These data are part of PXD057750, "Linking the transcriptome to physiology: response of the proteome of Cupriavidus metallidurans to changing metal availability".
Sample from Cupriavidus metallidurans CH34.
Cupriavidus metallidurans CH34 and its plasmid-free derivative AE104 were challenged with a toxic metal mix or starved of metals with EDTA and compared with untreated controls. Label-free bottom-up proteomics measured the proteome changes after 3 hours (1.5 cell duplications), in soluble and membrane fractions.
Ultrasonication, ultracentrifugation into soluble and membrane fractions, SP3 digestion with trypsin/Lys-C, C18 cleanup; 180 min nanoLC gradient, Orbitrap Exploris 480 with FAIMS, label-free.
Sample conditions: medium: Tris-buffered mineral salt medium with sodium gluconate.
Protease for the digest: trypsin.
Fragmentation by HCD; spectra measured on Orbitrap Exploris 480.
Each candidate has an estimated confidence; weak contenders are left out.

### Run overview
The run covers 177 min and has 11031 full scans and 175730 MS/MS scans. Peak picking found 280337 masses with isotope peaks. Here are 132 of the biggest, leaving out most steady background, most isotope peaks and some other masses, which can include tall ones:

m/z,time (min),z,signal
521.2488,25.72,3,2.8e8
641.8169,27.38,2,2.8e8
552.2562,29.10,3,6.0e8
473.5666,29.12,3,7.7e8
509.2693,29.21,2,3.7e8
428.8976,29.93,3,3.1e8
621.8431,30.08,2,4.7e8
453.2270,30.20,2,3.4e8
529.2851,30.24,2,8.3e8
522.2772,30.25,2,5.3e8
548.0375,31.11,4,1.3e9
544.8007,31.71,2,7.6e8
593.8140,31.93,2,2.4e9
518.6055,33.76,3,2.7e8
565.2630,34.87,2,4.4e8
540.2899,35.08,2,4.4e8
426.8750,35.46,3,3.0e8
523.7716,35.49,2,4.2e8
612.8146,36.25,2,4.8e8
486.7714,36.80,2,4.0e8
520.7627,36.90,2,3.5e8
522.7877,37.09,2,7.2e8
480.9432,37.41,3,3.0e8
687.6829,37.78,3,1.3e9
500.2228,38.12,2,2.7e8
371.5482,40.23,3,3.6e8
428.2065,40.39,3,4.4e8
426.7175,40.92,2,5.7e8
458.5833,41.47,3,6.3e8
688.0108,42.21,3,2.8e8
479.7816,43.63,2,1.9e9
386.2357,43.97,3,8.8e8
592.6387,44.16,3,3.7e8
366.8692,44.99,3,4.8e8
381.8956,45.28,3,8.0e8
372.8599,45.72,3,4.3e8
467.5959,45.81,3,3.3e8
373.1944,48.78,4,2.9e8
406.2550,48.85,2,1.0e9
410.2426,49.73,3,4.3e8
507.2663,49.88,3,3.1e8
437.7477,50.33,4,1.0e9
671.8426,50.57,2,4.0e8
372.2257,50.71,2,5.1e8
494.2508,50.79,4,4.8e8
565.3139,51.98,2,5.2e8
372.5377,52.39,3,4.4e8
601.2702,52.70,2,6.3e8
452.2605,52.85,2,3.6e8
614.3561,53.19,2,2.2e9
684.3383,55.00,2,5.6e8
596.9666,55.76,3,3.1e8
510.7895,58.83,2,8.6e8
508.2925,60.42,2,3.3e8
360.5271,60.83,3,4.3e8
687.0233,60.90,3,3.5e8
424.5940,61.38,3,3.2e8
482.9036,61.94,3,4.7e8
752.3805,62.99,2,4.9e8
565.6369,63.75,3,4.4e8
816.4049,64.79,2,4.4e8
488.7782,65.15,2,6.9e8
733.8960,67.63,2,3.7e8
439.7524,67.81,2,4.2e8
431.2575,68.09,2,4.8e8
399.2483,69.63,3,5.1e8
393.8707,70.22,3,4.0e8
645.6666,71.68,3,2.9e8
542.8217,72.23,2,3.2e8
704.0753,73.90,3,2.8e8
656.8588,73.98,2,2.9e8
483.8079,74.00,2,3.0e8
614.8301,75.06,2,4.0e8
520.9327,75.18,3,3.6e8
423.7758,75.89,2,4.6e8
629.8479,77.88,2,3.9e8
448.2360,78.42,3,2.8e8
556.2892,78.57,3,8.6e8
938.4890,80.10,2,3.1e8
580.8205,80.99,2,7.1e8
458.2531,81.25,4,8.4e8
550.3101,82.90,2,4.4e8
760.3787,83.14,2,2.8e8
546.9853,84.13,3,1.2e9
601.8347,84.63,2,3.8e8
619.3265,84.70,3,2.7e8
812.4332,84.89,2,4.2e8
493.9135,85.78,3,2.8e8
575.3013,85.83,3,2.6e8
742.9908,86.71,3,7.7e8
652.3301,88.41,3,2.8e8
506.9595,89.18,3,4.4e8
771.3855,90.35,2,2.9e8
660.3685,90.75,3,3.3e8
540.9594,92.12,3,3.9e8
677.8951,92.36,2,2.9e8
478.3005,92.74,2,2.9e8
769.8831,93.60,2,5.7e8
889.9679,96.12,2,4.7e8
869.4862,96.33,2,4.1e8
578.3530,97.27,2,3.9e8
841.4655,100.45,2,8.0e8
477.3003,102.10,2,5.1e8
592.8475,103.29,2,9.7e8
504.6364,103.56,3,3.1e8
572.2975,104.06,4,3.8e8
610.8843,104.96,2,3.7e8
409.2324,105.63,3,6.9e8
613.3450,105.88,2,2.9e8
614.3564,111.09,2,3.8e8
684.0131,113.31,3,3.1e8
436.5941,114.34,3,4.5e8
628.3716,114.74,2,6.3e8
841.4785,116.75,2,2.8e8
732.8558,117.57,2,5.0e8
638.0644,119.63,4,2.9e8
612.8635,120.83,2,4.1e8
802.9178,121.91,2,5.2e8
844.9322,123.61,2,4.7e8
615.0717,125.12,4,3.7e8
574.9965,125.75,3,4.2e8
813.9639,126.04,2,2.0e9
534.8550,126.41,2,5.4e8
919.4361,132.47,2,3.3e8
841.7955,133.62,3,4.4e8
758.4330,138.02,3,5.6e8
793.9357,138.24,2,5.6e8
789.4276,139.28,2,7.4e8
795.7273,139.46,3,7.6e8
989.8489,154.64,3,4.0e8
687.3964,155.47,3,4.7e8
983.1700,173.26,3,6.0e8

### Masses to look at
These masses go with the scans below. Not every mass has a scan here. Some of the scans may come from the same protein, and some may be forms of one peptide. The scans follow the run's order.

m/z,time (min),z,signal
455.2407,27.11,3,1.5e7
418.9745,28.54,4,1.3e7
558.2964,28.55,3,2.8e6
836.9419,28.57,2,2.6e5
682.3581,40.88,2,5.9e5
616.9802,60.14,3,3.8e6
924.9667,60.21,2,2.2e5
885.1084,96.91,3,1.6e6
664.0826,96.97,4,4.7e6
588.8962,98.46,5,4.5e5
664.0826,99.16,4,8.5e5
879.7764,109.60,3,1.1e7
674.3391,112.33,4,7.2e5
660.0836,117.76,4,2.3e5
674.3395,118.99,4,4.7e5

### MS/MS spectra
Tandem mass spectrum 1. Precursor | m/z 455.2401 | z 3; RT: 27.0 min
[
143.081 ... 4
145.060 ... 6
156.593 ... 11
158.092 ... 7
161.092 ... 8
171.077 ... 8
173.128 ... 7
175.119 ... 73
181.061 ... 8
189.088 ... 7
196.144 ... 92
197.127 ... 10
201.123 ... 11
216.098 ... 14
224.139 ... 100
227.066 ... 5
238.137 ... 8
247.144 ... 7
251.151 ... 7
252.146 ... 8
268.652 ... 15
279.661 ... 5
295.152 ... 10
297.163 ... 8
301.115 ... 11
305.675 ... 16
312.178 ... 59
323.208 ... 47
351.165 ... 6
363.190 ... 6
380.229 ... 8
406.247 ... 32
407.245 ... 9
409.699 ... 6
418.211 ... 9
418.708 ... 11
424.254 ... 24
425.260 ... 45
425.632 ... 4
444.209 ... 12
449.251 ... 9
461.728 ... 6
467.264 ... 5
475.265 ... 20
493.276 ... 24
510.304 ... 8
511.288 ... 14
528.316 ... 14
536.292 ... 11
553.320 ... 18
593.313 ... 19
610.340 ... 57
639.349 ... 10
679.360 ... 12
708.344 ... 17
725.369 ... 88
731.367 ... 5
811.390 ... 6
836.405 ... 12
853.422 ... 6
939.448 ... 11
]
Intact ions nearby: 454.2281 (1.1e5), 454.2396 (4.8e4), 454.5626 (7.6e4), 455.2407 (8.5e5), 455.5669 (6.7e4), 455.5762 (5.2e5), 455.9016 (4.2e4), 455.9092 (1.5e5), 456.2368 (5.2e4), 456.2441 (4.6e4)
Rank 1: (-17.03)-QLVTSQNGQIHR
Confidence: probable
Source protein: Small ribosomal subunit protein bS6 (rpsF, Q1LLW8)
Annotated peaks: 175.12 [y1] | 312.18 [y2] | 610.34 [y5] | 425.26 [y3] | 593.31 [y5-17] | 553.32 [y4] | 305.68 [y5(2+)] | 268.65 [y4-17(2+)] | 536.29 [y4-17] | 939.45 [b9] | 156.59 [y2(2+)] | 197.13 [a2] | 295.15 [y2-17] | 418.21 [y7-17(2+)] | 297.16 [y5-17(2+)] | 158.09 [y1-17] | 811.39 [b8] | 461.73 [y8-17(2+)]

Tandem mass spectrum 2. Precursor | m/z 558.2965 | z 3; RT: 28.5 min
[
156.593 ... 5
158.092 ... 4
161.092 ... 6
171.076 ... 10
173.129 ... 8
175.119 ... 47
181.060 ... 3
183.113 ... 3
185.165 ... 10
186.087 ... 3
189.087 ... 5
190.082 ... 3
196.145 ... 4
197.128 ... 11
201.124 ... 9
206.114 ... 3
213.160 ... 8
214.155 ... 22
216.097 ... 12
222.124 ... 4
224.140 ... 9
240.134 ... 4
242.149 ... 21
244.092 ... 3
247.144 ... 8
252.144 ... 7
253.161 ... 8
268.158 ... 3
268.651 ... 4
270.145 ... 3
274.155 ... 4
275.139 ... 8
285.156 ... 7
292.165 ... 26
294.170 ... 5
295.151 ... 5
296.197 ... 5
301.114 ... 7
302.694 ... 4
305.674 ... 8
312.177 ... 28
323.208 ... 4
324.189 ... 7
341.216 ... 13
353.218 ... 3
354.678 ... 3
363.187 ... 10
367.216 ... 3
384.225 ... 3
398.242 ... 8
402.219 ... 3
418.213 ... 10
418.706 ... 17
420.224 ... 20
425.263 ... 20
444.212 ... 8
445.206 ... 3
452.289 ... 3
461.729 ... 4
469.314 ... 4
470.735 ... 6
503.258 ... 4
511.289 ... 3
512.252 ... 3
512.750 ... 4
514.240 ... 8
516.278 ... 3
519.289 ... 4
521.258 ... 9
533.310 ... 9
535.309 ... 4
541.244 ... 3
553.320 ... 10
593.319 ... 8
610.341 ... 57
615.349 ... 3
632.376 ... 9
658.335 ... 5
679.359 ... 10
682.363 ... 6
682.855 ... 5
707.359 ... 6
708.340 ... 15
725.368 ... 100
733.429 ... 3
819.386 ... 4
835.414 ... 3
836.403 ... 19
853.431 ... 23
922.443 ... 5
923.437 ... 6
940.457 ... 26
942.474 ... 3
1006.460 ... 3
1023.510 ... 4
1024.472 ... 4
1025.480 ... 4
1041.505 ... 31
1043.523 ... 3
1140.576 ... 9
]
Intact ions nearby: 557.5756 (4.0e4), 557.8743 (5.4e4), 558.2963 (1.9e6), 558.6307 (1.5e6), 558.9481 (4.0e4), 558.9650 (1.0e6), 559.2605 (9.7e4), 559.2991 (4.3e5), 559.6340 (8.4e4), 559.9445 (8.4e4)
Against scan 1, this peptide measures about 309.17 Da heavier. Shared peaks include scan 1's y1, y2, y2(2+), y3, y4, y5 and y5(2+).
Rank 1: YKQLVTSQN(+0.98)GQIHR
Confidence: confident
Source protein: Small ribosomal subunit protein bS6 (rpsF, Q1LLW8)
Annotated peaks: 725.37 [y6] | 610.34 [y5] | 175.12 [y1] | 1041.51 [y9] | 312.18 [y2] | 292.17 [b2] | 940.46 [y8] | 853.43 [y7] | 214.16 [int. QL-28] | 242.15 [int. QL] | 420.22 [b3] | 425.26 [y3] | 836.40 [y7-17] | 418.71 [y7-17(2+)] | 708.34 [y6-17] | 341.22 [int. QLV] | 216.10 [int. SQ] | 171.08 [int. TS-18] | 185.17 [int. LV-28] | 553.32 [y4] | 363.19 [y6(2+)] | 632.38 [b5] | 1140.58 [y10] | 533.31 [b4] | 521.26 [y9(2+)] | 201.12 [int. VT] | 593.32 [y5-17] | 275.14 [b2-17] | 305.67 [y5(2+)] | 173.13 [int. VT-28] | 213.16 [int. LV] | 301.11 [int. QN(+0.98)G] | 682.36 [y12-18(2+)] | 923.44 [y8-17] | 470.74 [y8(2+)] | 161.09 [int. TS-28] | 189.09 [int. TS] | 682.86 [y12-17(2+)] | 156.59 [y2(2+)] | 922.44 [y8-18] | 295.15 [y2-17] | 1025.48 [y9-17 M+1] | 1024.47 [y9-17] | 469.31 [int. KQLV] | 158.09 [y1-17] | 512.75 [y9-18(2+) M+1] | 461.73 [y8-18(2+)] | 274.16 [b2-18] | 535.31 [y4-18] | 268.65 [y4-17(2+)] | 354.68 [y6-17(2+)] | 186.09 [int. GQ] | 367.22 [b6(2+)] | 615.35 [b5-17] | 512.25 [y9-18(2+)] | 183.11 [int. VT-18] | 516.28 [b4-17] | 733.43 [b6] | 244.09 [int. QN(+0.98)]

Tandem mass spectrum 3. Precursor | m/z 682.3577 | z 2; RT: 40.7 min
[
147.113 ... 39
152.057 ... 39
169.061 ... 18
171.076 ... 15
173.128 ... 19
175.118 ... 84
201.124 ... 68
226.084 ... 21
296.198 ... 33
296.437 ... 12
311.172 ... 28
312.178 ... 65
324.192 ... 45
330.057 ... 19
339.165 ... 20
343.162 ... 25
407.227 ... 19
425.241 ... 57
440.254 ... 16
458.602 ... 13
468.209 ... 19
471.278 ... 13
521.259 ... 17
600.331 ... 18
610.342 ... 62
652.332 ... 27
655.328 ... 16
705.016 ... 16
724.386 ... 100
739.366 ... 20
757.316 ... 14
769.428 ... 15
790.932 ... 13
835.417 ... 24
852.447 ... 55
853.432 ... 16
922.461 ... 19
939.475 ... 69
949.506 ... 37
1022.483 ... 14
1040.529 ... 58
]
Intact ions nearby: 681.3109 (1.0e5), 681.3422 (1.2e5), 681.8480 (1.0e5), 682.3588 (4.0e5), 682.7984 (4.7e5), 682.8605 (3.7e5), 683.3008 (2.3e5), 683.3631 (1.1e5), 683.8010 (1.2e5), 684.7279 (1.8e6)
Same neutral mass as scan 1, at another charge, but 14 min later. The peaks in common include scan 1's y1, y2 and y5.
Rank 1: (-17.03)-QLVTSQNGQIHR
Confidence: confident
Source protein: Small ribosomal subunit protein bS6 (rpsF, Q1LLW8)
Annotated peaks: 724.39 [y6] | 175.12 [y1] | 939.48 [y8] | 201.12 [int. VT] | 312.18 [y2] | 610.34 [y5] | 1040.53 [y9] | 425.24 [b4] | 852.45 [y7] | 324.19 [b3] | 296.20 [a3] | 835.42 [y7-17] | 173.13 [int. VT-28] | 407.23 [b4-18]

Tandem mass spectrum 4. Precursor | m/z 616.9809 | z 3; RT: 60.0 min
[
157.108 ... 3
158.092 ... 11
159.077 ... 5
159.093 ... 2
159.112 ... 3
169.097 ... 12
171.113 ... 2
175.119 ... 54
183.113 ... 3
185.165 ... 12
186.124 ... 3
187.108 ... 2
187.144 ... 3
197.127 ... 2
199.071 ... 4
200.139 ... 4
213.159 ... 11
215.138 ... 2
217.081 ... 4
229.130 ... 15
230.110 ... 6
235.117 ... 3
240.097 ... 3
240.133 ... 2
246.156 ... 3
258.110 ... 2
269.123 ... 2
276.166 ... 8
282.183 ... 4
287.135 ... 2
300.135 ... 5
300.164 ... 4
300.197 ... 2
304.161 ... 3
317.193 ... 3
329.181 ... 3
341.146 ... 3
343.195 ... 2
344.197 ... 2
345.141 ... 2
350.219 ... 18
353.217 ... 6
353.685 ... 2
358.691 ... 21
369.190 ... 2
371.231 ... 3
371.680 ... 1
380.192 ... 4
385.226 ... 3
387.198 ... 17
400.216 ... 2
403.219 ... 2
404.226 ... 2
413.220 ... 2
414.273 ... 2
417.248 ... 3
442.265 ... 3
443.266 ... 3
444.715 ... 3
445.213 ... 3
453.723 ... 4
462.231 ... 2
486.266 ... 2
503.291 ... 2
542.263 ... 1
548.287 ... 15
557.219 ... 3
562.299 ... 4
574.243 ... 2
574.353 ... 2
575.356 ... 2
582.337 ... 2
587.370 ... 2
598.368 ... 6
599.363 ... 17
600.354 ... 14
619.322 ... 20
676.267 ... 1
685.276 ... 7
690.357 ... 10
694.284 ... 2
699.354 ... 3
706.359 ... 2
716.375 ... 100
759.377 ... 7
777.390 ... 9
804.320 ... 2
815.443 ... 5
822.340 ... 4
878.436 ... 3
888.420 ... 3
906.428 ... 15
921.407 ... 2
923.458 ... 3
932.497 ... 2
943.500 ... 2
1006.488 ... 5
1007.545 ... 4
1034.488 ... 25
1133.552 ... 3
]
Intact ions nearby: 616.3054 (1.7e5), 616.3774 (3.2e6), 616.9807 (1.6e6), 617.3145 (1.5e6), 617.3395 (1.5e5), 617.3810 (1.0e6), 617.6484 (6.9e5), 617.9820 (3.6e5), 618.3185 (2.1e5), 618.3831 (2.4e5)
Rank 1: IVHPDQSEQVPAMIER
Confidence: confident
Source protein: Small ribosomal subunit protein bS6 (rpsF, Q1LLW8)
Annotated peaks: 716.38 [y6] | 175.12 [y1] | 1034.49 [b9] | 358.69 [y6(2+)] | 619.32 [y5] | 350.22 [b3] | 906.43 [b8] | 548.29 [y4] | 185.17 [a2] | 169.10 [int. PA] | 213.16 [b2] | 158.09 [y1-17] | 690.36 [b6] | 777.39 [b7] | 759.38 [b7-18] | 685.28 [int. PDQSEQ] | 815.44 [y7] | 1006.49 [a9] | 300.14 [int. PAM] | 380.19 [b7-18(2+)] | 562.30 [b5] | 217.08 [int. SE] | 453.72 [b8(2+)] | 199.07 [int. SE-18] | 699.35 [y6-17] | 341.15 [int. PDQ] | 445.21 [int. AMIE] | 417.25 [y3] | 888.42 [b8-18] | 1133.55 [b10] | 444.72 [b8-18(2+)] | 235.12 [int. HP] | 557.22 [int. PDQSE] | 240.10 [int. EQ-18] | 304.16 [y2] | 157.11 [y1-18] | 878.44 [a8] | 287.14 [y2-17] | 943.50 [y8] | 400.22 [y3-17] | 345.14 [int. QSE] | 197.13 [int. VP] | 258.11 [int. EQ] | 413.22 [int. PAMI] | 542.26 [int. PAMIE]

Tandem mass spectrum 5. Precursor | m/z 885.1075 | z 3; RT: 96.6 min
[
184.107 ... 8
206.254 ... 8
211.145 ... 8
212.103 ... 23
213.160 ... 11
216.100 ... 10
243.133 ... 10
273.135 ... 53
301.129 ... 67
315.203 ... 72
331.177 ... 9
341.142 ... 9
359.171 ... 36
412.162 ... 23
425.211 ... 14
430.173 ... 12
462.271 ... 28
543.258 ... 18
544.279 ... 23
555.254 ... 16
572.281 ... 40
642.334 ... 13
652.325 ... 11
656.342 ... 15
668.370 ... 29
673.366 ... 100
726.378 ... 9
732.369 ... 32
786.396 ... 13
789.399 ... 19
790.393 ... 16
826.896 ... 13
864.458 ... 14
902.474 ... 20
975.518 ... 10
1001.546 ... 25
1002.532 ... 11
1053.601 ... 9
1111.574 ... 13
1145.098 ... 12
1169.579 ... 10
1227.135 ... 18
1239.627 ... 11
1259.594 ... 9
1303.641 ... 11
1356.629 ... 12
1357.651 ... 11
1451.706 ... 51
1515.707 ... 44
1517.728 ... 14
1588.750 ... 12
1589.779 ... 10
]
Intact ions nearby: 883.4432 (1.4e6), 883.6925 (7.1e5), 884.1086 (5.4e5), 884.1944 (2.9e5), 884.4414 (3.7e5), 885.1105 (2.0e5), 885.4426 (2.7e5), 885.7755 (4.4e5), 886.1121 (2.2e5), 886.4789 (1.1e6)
Rank 1: HYEIVFIVHPDQSEQVPAM(+15.99)IER
Confidence: probable
Source protein: Small ribosomal subunit protein bS6 (rpsF, Q1LLW8)
Annotated peaks: 301.13 [b2] | 273.14 [a2] | 1515.71 [y13] | 732.37 [y6] | 668.37 [y6-64] | 1001.55 [b8] | 412.16 [b3-18] | 902.47 [b7] | 789.40 [b6] | 543.26 [b4] | 1111.57 [y10-64] | 642.33 [b5] | 826.90 [y14(2+)] | 430.17 [b3] | 652.33 [y11(2+)] | 1303.64 [y11]

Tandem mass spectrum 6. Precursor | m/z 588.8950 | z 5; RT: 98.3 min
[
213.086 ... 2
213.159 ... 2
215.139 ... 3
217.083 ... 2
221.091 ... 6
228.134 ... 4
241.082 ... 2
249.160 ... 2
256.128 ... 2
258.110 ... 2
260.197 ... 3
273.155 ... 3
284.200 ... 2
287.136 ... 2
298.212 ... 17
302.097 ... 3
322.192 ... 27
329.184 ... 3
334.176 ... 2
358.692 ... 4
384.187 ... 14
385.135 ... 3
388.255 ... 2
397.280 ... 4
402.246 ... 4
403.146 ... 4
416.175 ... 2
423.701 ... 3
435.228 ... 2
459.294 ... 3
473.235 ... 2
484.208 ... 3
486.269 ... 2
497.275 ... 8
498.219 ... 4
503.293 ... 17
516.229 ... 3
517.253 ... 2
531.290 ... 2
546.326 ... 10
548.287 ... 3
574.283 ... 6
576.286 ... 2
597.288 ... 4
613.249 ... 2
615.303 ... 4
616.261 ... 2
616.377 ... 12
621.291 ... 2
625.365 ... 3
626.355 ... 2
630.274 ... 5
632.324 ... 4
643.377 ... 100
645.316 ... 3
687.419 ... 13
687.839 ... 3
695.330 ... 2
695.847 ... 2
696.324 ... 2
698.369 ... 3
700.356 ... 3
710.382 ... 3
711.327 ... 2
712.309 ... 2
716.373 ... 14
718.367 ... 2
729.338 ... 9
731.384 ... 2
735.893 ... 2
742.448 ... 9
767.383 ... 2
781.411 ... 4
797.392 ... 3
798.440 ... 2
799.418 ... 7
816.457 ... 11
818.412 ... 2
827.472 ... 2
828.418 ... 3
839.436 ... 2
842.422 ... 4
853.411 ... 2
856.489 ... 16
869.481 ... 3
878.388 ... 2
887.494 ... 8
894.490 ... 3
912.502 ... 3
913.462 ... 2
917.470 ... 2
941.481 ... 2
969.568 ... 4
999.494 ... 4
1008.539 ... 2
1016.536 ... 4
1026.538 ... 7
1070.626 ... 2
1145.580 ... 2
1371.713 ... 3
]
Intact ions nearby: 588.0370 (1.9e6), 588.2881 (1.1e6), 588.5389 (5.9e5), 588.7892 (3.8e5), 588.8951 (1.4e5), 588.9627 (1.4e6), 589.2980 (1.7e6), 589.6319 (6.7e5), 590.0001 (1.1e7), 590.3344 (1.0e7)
Relative to scan 4, the neutral mass is about 1091.52 Da heavier. Shared peaks include scan 4's y4, y6 and y6(2+).
Rank 1: M(+15.99)RHYEIVFIVHPDQSEQVPAMIER
Confidence: possible
Source protein: Small ribosomal subunit protein bS6 (rpsF, Q1LLW8), if the peptide is right
Annotated peaks: 716.37 [y6] | 358.69 [y6(2+)] | 423.70 [b6(2+)] | 698.37 [y6-18] | 548.29 [y4] | 473.24 [b7(2+)] | 287.14 [y2-17] | 818.41 [b13-18(2+)]

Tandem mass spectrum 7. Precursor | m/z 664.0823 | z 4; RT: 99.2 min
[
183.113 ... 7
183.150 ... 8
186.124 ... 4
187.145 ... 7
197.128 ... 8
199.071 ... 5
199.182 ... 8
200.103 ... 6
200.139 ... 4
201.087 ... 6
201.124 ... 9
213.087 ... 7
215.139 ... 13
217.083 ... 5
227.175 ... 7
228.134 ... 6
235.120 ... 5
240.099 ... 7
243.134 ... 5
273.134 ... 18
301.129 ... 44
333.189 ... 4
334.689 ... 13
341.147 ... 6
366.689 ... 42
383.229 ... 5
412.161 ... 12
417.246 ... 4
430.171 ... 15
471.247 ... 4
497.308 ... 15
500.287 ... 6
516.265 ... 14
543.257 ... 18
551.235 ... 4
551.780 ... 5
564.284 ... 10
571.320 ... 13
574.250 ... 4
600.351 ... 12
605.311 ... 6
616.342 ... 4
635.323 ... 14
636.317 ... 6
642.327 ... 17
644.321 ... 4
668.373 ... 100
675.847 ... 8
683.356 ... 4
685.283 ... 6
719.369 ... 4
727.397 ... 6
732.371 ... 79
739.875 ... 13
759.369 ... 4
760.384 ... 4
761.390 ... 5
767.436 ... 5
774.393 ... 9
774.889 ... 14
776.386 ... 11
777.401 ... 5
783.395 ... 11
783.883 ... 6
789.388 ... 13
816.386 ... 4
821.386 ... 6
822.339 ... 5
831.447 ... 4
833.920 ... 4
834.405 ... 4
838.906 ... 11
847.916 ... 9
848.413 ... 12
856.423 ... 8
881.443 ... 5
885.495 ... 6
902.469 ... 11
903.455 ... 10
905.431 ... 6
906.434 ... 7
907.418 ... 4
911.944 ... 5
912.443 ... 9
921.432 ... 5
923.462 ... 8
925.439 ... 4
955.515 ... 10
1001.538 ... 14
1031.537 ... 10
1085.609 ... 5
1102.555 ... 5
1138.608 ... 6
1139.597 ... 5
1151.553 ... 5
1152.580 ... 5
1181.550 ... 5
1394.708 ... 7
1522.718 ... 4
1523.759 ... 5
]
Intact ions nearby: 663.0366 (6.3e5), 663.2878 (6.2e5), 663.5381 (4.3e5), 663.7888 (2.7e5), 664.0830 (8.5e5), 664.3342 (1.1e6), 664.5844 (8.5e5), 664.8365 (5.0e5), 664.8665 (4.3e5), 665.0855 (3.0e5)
The same neutral mass as scan 5, in a different charge state, but 3 min later. Shared peaks include that scan's b2, b3, b4, b5, b6, b7, b8 and y6.
Rank 1: HYEIVFIVHPDQSEQVPAM(+15.99)IER
Confidence: confident
Source protein: Small ribosomal subunit protein bS6 (rpsF, Q1LLW8)
Annotated peaks: 668.37 [y6-64] | 732.37 [y6] | 301.13 [b2] | 366.69 [y6(2+)] | 543.26 [b4] | 273.13 [a2] | 642.33 [b5] | 430.17 [b3] | 774.89 [b13-17(2+)] | 1001.54 [b8] | 635.32 [y5] | 334.69 [y6-64(2+)] | 215.14 [int. EI-28] | 571.32 [y5-64] | 789.39 [b6] | 739.88 [b12(2+)] | 412.16 [b3-18] | 848.41 [b14(2+) M+1] | 838.91 [b14-18(2+)] | 783.40 [b13(2+)] | 902.47 [b7] | 564.28 [y4] | 774.39 [b13-18(2+)] | 847.92 [b14(2+)] | 912.44 [b15(2+) M+1] | 197.13 [int. VP] | 675.85 [b11(2+)] | 213.09 [int. PD] | 1138.61 [b9] | 500.29 [y4-64] | 685.28 [int. PDQSEQ] | 228.13 [int. QV] | 341.15 [int. PDQ] | 243.13 [int. EI] | 911.94 [b15(2+)] | 235.12 [int. HP] | 217.08 [int. SE] | 199.07 [int. SE-18] | 831.45 [y7] | 417.25 [y3] | 200.14 [int. QV-28] | 471.25 [y8-18(2+)]

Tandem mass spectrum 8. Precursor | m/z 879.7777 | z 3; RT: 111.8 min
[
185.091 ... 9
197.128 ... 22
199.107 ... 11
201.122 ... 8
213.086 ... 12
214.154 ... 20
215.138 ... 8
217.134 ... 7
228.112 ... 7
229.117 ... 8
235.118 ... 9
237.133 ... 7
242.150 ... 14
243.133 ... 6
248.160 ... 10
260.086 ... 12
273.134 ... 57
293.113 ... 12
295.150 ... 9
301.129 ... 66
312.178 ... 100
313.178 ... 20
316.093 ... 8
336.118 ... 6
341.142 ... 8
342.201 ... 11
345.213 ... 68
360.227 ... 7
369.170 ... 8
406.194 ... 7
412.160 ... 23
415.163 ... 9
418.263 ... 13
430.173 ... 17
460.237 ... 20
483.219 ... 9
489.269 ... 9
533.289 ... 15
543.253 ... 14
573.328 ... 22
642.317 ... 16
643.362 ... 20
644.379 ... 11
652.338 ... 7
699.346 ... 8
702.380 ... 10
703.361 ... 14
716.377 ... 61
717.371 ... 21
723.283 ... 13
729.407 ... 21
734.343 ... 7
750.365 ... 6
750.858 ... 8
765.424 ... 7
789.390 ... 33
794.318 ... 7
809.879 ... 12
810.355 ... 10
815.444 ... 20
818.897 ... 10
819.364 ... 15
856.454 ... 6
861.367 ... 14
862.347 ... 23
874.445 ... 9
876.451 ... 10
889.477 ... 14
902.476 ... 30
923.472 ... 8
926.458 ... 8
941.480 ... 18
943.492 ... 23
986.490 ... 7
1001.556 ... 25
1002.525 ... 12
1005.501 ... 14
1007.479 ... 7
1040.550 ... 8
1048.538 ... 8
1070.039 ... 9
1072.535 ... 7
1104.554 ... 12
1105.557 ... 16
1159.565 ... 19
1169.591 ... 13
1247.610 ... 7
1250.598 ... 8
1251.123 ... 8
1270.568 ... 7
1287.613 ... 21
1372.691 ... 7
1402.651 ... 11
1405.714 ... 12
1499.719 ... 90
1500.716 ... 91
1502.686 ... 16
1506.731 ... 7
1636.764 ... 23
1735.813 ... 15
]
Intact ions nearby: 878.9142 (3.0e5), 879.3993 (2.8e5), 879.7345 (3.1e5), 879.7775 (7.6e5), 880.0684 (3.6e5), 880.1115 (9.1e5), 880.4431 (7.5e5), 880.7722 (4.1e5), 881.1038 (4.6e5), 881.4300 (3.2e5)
Compared with scan 7, this peptide measures about 15.99 Da lighter. Shared peaks include scan 7's b2, b3, b4, b5, b6, b7 and b8. Moved by the same mass: scan 7's y6 to 716.38, y7 to 815.44.
Rank 1: HYEIVFIVHPDQSEQVPAMIER
Confidence: confident
Source protein: Small ribosomal subunit protein bS6 (rpsF, Q1LLW8)
Annotated peaks: 1500.72 [y13 M+1] | 1499.72 [y13] | 301.13 [b2] | 716.38 [y6] | 273.13 [a2] | 789.39 [b6] | 902.48 [b7] | 1001.56 [b8] | 943.49 [y8] | 1636.76 [y14] | 412.16 [b3-18] | 1287.61 [y11] | 815.44 [y7] | 1159.57 [y10] | 430.17 [b3] | 642.32 [b5] | 1735.81 [y15] | 543.25 [b4] | 809.88 [y14-18(2+)] | 342.20 [int. EIV] | 1402.65 [y12] | 818.90 [y14(2+)] | 489.27 [int. EIVF] | 926.46 [y8-17] | 699.35 [y6-17] | 341.14 [int. PDQ] | 360.23 [int. IVF] | 406.19 [int. YEI] | 1072.54 [y9] | 750.37 [y13(2+)]
Another precursor seems to contribute: GNYGYNAASGEYGDLVEM(+15.99)GVLDPTK (3+), giving 248.16 [y2] | 345.21 [y3] | 460.24 [y4] | 729.41 [y7] | 876.45 [y8] | 1104.55 [y10]

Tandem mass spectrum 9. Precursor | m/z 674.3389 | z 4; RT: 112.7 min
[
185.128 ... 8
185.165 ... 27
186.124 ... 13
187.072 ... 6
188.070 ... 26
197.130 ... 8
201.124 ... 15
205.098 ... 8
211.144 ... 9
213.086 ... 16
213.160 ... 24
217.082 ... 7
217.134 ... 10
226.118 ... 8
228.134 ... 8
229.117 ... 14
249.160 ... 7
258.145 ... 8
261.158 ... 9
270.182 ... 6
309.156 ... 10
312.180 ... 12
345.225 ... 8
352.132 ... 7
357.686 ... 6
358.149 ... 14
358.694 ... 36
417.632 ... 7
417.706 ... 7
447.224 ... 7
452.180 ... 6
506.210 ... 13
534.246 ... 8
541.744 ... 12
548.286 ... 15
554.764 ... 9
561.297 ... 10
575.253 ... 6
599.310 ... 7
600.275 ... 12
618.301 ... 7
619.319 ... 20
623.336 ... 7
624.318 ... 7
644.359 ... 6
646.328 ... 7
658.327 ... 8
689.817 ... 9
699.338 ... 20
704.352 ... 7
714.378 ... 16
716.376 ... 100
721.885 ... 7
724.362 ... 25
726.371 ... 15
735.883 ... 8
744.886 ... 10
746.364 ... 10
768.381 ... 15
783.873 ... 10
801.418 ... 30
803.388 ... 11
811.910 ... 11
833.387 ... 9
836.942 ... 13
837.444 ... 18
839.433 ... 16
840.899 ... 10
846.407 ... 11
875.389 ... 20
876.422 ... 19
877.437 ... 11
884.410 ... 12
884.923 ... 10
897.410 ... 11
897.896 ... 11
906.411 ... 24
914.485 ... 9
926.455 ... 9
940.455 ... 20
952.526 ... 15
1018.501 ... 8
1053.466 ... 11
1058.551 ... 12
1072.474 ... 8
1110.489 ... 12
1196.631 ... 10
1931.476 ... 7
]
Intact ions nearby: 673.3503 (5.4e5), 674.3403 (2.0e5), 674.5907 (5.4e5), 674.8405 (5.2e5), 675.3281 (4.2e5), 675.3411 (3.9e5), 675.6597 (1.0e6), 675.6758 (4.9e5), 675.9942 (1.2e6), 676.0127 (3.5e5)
Relative to scan 8, this peptide measures about 57.02 Da heavier. Recurring here: scan 8's y6. Moved by the same mass: scan 8's b2 to 358.15, b4 to 600.28, b5 to 699.34, b6 to 846.41, b8 to 1058.55.
Rank 1: H(+57.02)YEIVFIVHPDQSEQVPAMIER
Confidence: possible
Other possibilities: (+57.02)-HYEIVFIVHPDQSEQVPAMIER - unlikely
The fragments leave the site open.
Source protein: Small ribosomal subunit protein bS6 (rpsF, Q1LLW8), if the peptide is right
Annotated peaks for the leading candidate: 716.38 [y6] | 358.69 [y6(2+)] | 699.34 [b5] | 619.32 [y5] | 940.46 [b15(2+)] | 876.42 [b14(2+)] | 768.38 [b12(2+)] | 548.29 [y4] | 358.15 [b2] | 1058.55 [b8] | 600.28 [b4] | 846.41 [b6] | 811.91 [b13(2+)] | 803.39 [b13-17(2+)] | 704.35 [b11(2+)]

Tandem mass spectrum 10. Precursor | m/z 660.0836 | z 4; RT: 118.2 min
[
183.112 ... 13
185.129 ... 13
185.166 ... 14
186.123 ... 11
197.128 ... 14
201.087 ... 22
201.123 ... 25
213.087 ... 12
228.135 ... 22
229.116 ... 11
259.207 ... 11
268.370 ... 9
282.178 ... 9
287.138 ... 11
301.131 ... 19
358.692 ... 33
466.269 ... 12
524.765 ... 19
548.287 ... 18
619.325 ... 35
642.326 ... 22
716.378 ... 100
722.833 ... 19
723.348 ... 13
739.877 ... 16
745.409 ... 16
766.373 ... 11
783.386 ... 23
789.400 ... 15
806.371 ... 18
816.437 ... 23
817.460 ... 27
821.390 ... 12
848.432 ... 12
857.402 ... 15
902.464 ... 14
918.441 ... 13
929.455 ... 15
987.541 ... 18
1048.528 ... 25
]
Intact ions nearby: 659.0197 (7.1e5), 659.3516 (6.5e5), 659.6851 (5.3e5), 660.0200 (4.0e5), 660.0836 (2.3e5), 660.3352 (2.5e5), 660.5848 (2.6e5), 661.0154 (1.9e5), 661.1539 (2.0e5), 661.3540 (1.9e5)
The same neutral mass as scan 8, at another charge, but 6 min later. Shared peaks include scan 8's b2, b5, b6 and y6.
Rank 1: HYEIVFIVHPDQSEQVPAMIER
Confidence: probable
Source protein: Small ribosomal subunit protein bS6 (rpsF, Q1LLW8)
Annotated peaks: 716.38 [y6] | 619.33 [y5] | 358.69 [y6(2+)] | 783.39 [b13(2+)] | 642.33 [b5] | 228.14 [int. QV] | 301.13 [b2] | 548.29 [y4] | 739.88 [b12(2+)] | 789.40 [b6] | 197.13 [int. VP] | 213.09 [int. PD] | 287.14 [y2-17]

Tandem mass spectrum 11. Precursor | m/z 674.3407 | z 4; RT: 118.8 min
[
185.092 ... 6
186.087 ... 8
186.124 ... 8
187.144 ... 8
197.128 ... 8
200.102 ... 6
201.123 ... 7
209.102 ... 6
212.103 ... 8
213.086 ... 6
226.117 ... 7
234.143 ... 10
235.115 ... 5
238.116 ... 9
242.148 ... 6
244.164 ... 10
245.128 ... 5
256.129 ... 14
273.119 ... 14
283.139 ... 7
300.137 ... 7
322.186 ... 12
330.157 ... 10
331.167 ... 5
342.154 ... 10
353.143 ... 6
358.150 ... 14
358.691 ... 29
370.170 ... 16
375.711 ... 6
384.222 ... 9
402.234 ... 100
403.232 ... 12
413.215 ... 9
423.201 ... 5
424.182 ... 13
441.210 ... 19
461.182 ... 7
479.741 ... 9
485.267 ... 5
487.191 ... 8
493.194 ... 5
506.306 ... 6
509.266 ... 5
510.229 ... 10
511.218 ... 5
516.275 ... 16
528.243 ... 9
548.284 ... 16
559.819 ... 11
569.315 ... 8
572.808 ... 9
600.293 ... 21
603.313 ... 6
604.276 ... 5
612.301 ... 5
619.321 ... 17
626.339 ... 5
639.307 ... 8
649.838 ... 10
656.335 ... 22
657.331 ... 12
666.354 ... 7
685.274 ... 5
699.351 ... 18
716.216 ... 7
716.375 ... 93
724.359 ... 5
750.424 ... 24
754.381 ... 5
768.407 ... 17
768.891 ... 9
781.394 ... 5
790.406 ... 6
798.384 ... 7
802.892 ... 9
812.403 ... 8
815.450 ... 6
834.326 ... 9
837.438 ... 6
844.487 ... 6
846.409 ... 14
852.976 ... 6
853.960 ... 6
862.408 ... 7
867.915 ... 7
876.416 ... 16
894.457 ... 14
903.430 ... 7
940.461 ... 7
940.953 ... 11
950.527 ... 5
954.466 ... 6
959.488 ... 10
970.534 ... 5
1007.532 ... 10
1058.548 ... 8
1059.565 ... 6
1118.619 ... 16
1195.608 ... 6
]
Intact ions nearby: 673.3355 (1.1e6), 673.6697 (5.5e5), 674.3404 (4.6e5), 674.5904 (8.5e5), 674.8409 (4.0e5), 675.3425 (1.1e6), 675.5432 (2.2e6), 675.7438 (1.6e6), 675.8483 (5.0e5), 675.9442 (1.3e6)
Rank 1: H(+57.02)YEIVFIVHPDQSEQVPAMIER
Confidence: possible
Other possibilities: (+57.02)-HYEIVFIVHPDQSEQVPAMIER - unlikely
The fragments leave the site open.
Source protein: Small ribosomal subunit protein bS6 (rpsF, Q1LLW8), if the peptide is right
Annotated peaks for the leading candidate: 716.38 [y6] | 358.69 [y6(2+)] | 699.35 [b5] | 619.32 [y5] | 548.28 [y4] | 876.42 [b14(2+)] | 358.15 [b2] | 846.41 [b6] | 330.16 [a2] | 959.49 [b7] | 802.89 [b13-18(2+)] | 487.19 [b3] | 1058.55 [b8] | 940.46 [b15(2+)] | 300.14 [int. PAM] | 867.92 [b14-17(2+)] | 1195.61 [b9] | 815.45 [y7] | 685.27 [int. PDQSEQ]

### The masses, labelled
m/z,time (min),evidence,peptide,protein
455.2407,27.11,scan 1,(-17.03)-QLVTSQNGQIHR,rpsF
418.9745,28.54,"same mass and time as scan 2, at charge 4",YKQLVTSQN(+0.98)GQIHR,rpsF
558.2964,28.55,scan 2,YKQLVTSQN(+0.98)GQIHR,rpsF
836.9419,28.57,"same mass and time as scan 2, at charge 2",YKQLVTSQN(+0.98)GQIHR,rpsF
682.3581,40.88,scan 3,(-17.03)-QLVTSQNGQIHR,rpsF
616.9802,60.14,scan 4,IVHPDQSEQVPAMIER,rpsF
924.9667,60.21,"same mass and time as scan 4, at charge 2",IVHPDQSEQVPAMIER,rpsF
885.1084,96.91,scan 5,HYEIVFIVHPDQSEQVPAM(+15.99)IER,rpsF
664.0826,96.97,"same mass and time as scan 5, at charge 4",HYEIVFIVHPDQSEQVPAM(+15.99)IER,rpsF
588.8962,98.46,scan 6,M(+15.99)RHYEIVFIVHPDQSEQVPAMIER (uncertain),"rpsF, if the peptide is right"
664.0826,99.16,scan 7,HYEIVFIVHPDQSEQVPAM(+15.99)IER,rpsF
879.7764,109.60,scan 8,HYEIVFIVHPDQSEQVPAMIER,rpsF
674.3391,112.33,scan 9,H(+57.02)YEIVFIVHPDQSEQVPAMIER (uncertain),"rpsF, if the peptide is right"
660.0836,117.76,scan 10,HYEIVFIVHPDQSEQVPAMIER,rpsF
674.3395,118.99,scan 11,H(+57.02)YEIVFIVHPDQSEQVPAMIER (only a guess),"rpsF, if the peptide is right"

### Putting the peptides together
- Scans 1, 2, 3, 4, 5, 7, 8 and 10: 4 peptides of Small ribosomal subunit protein bS6 (rpsF, Q1LLW8). These scans cover residues 3-38 of its 124 residues. Scans 6, 9 and 11 may belong here too.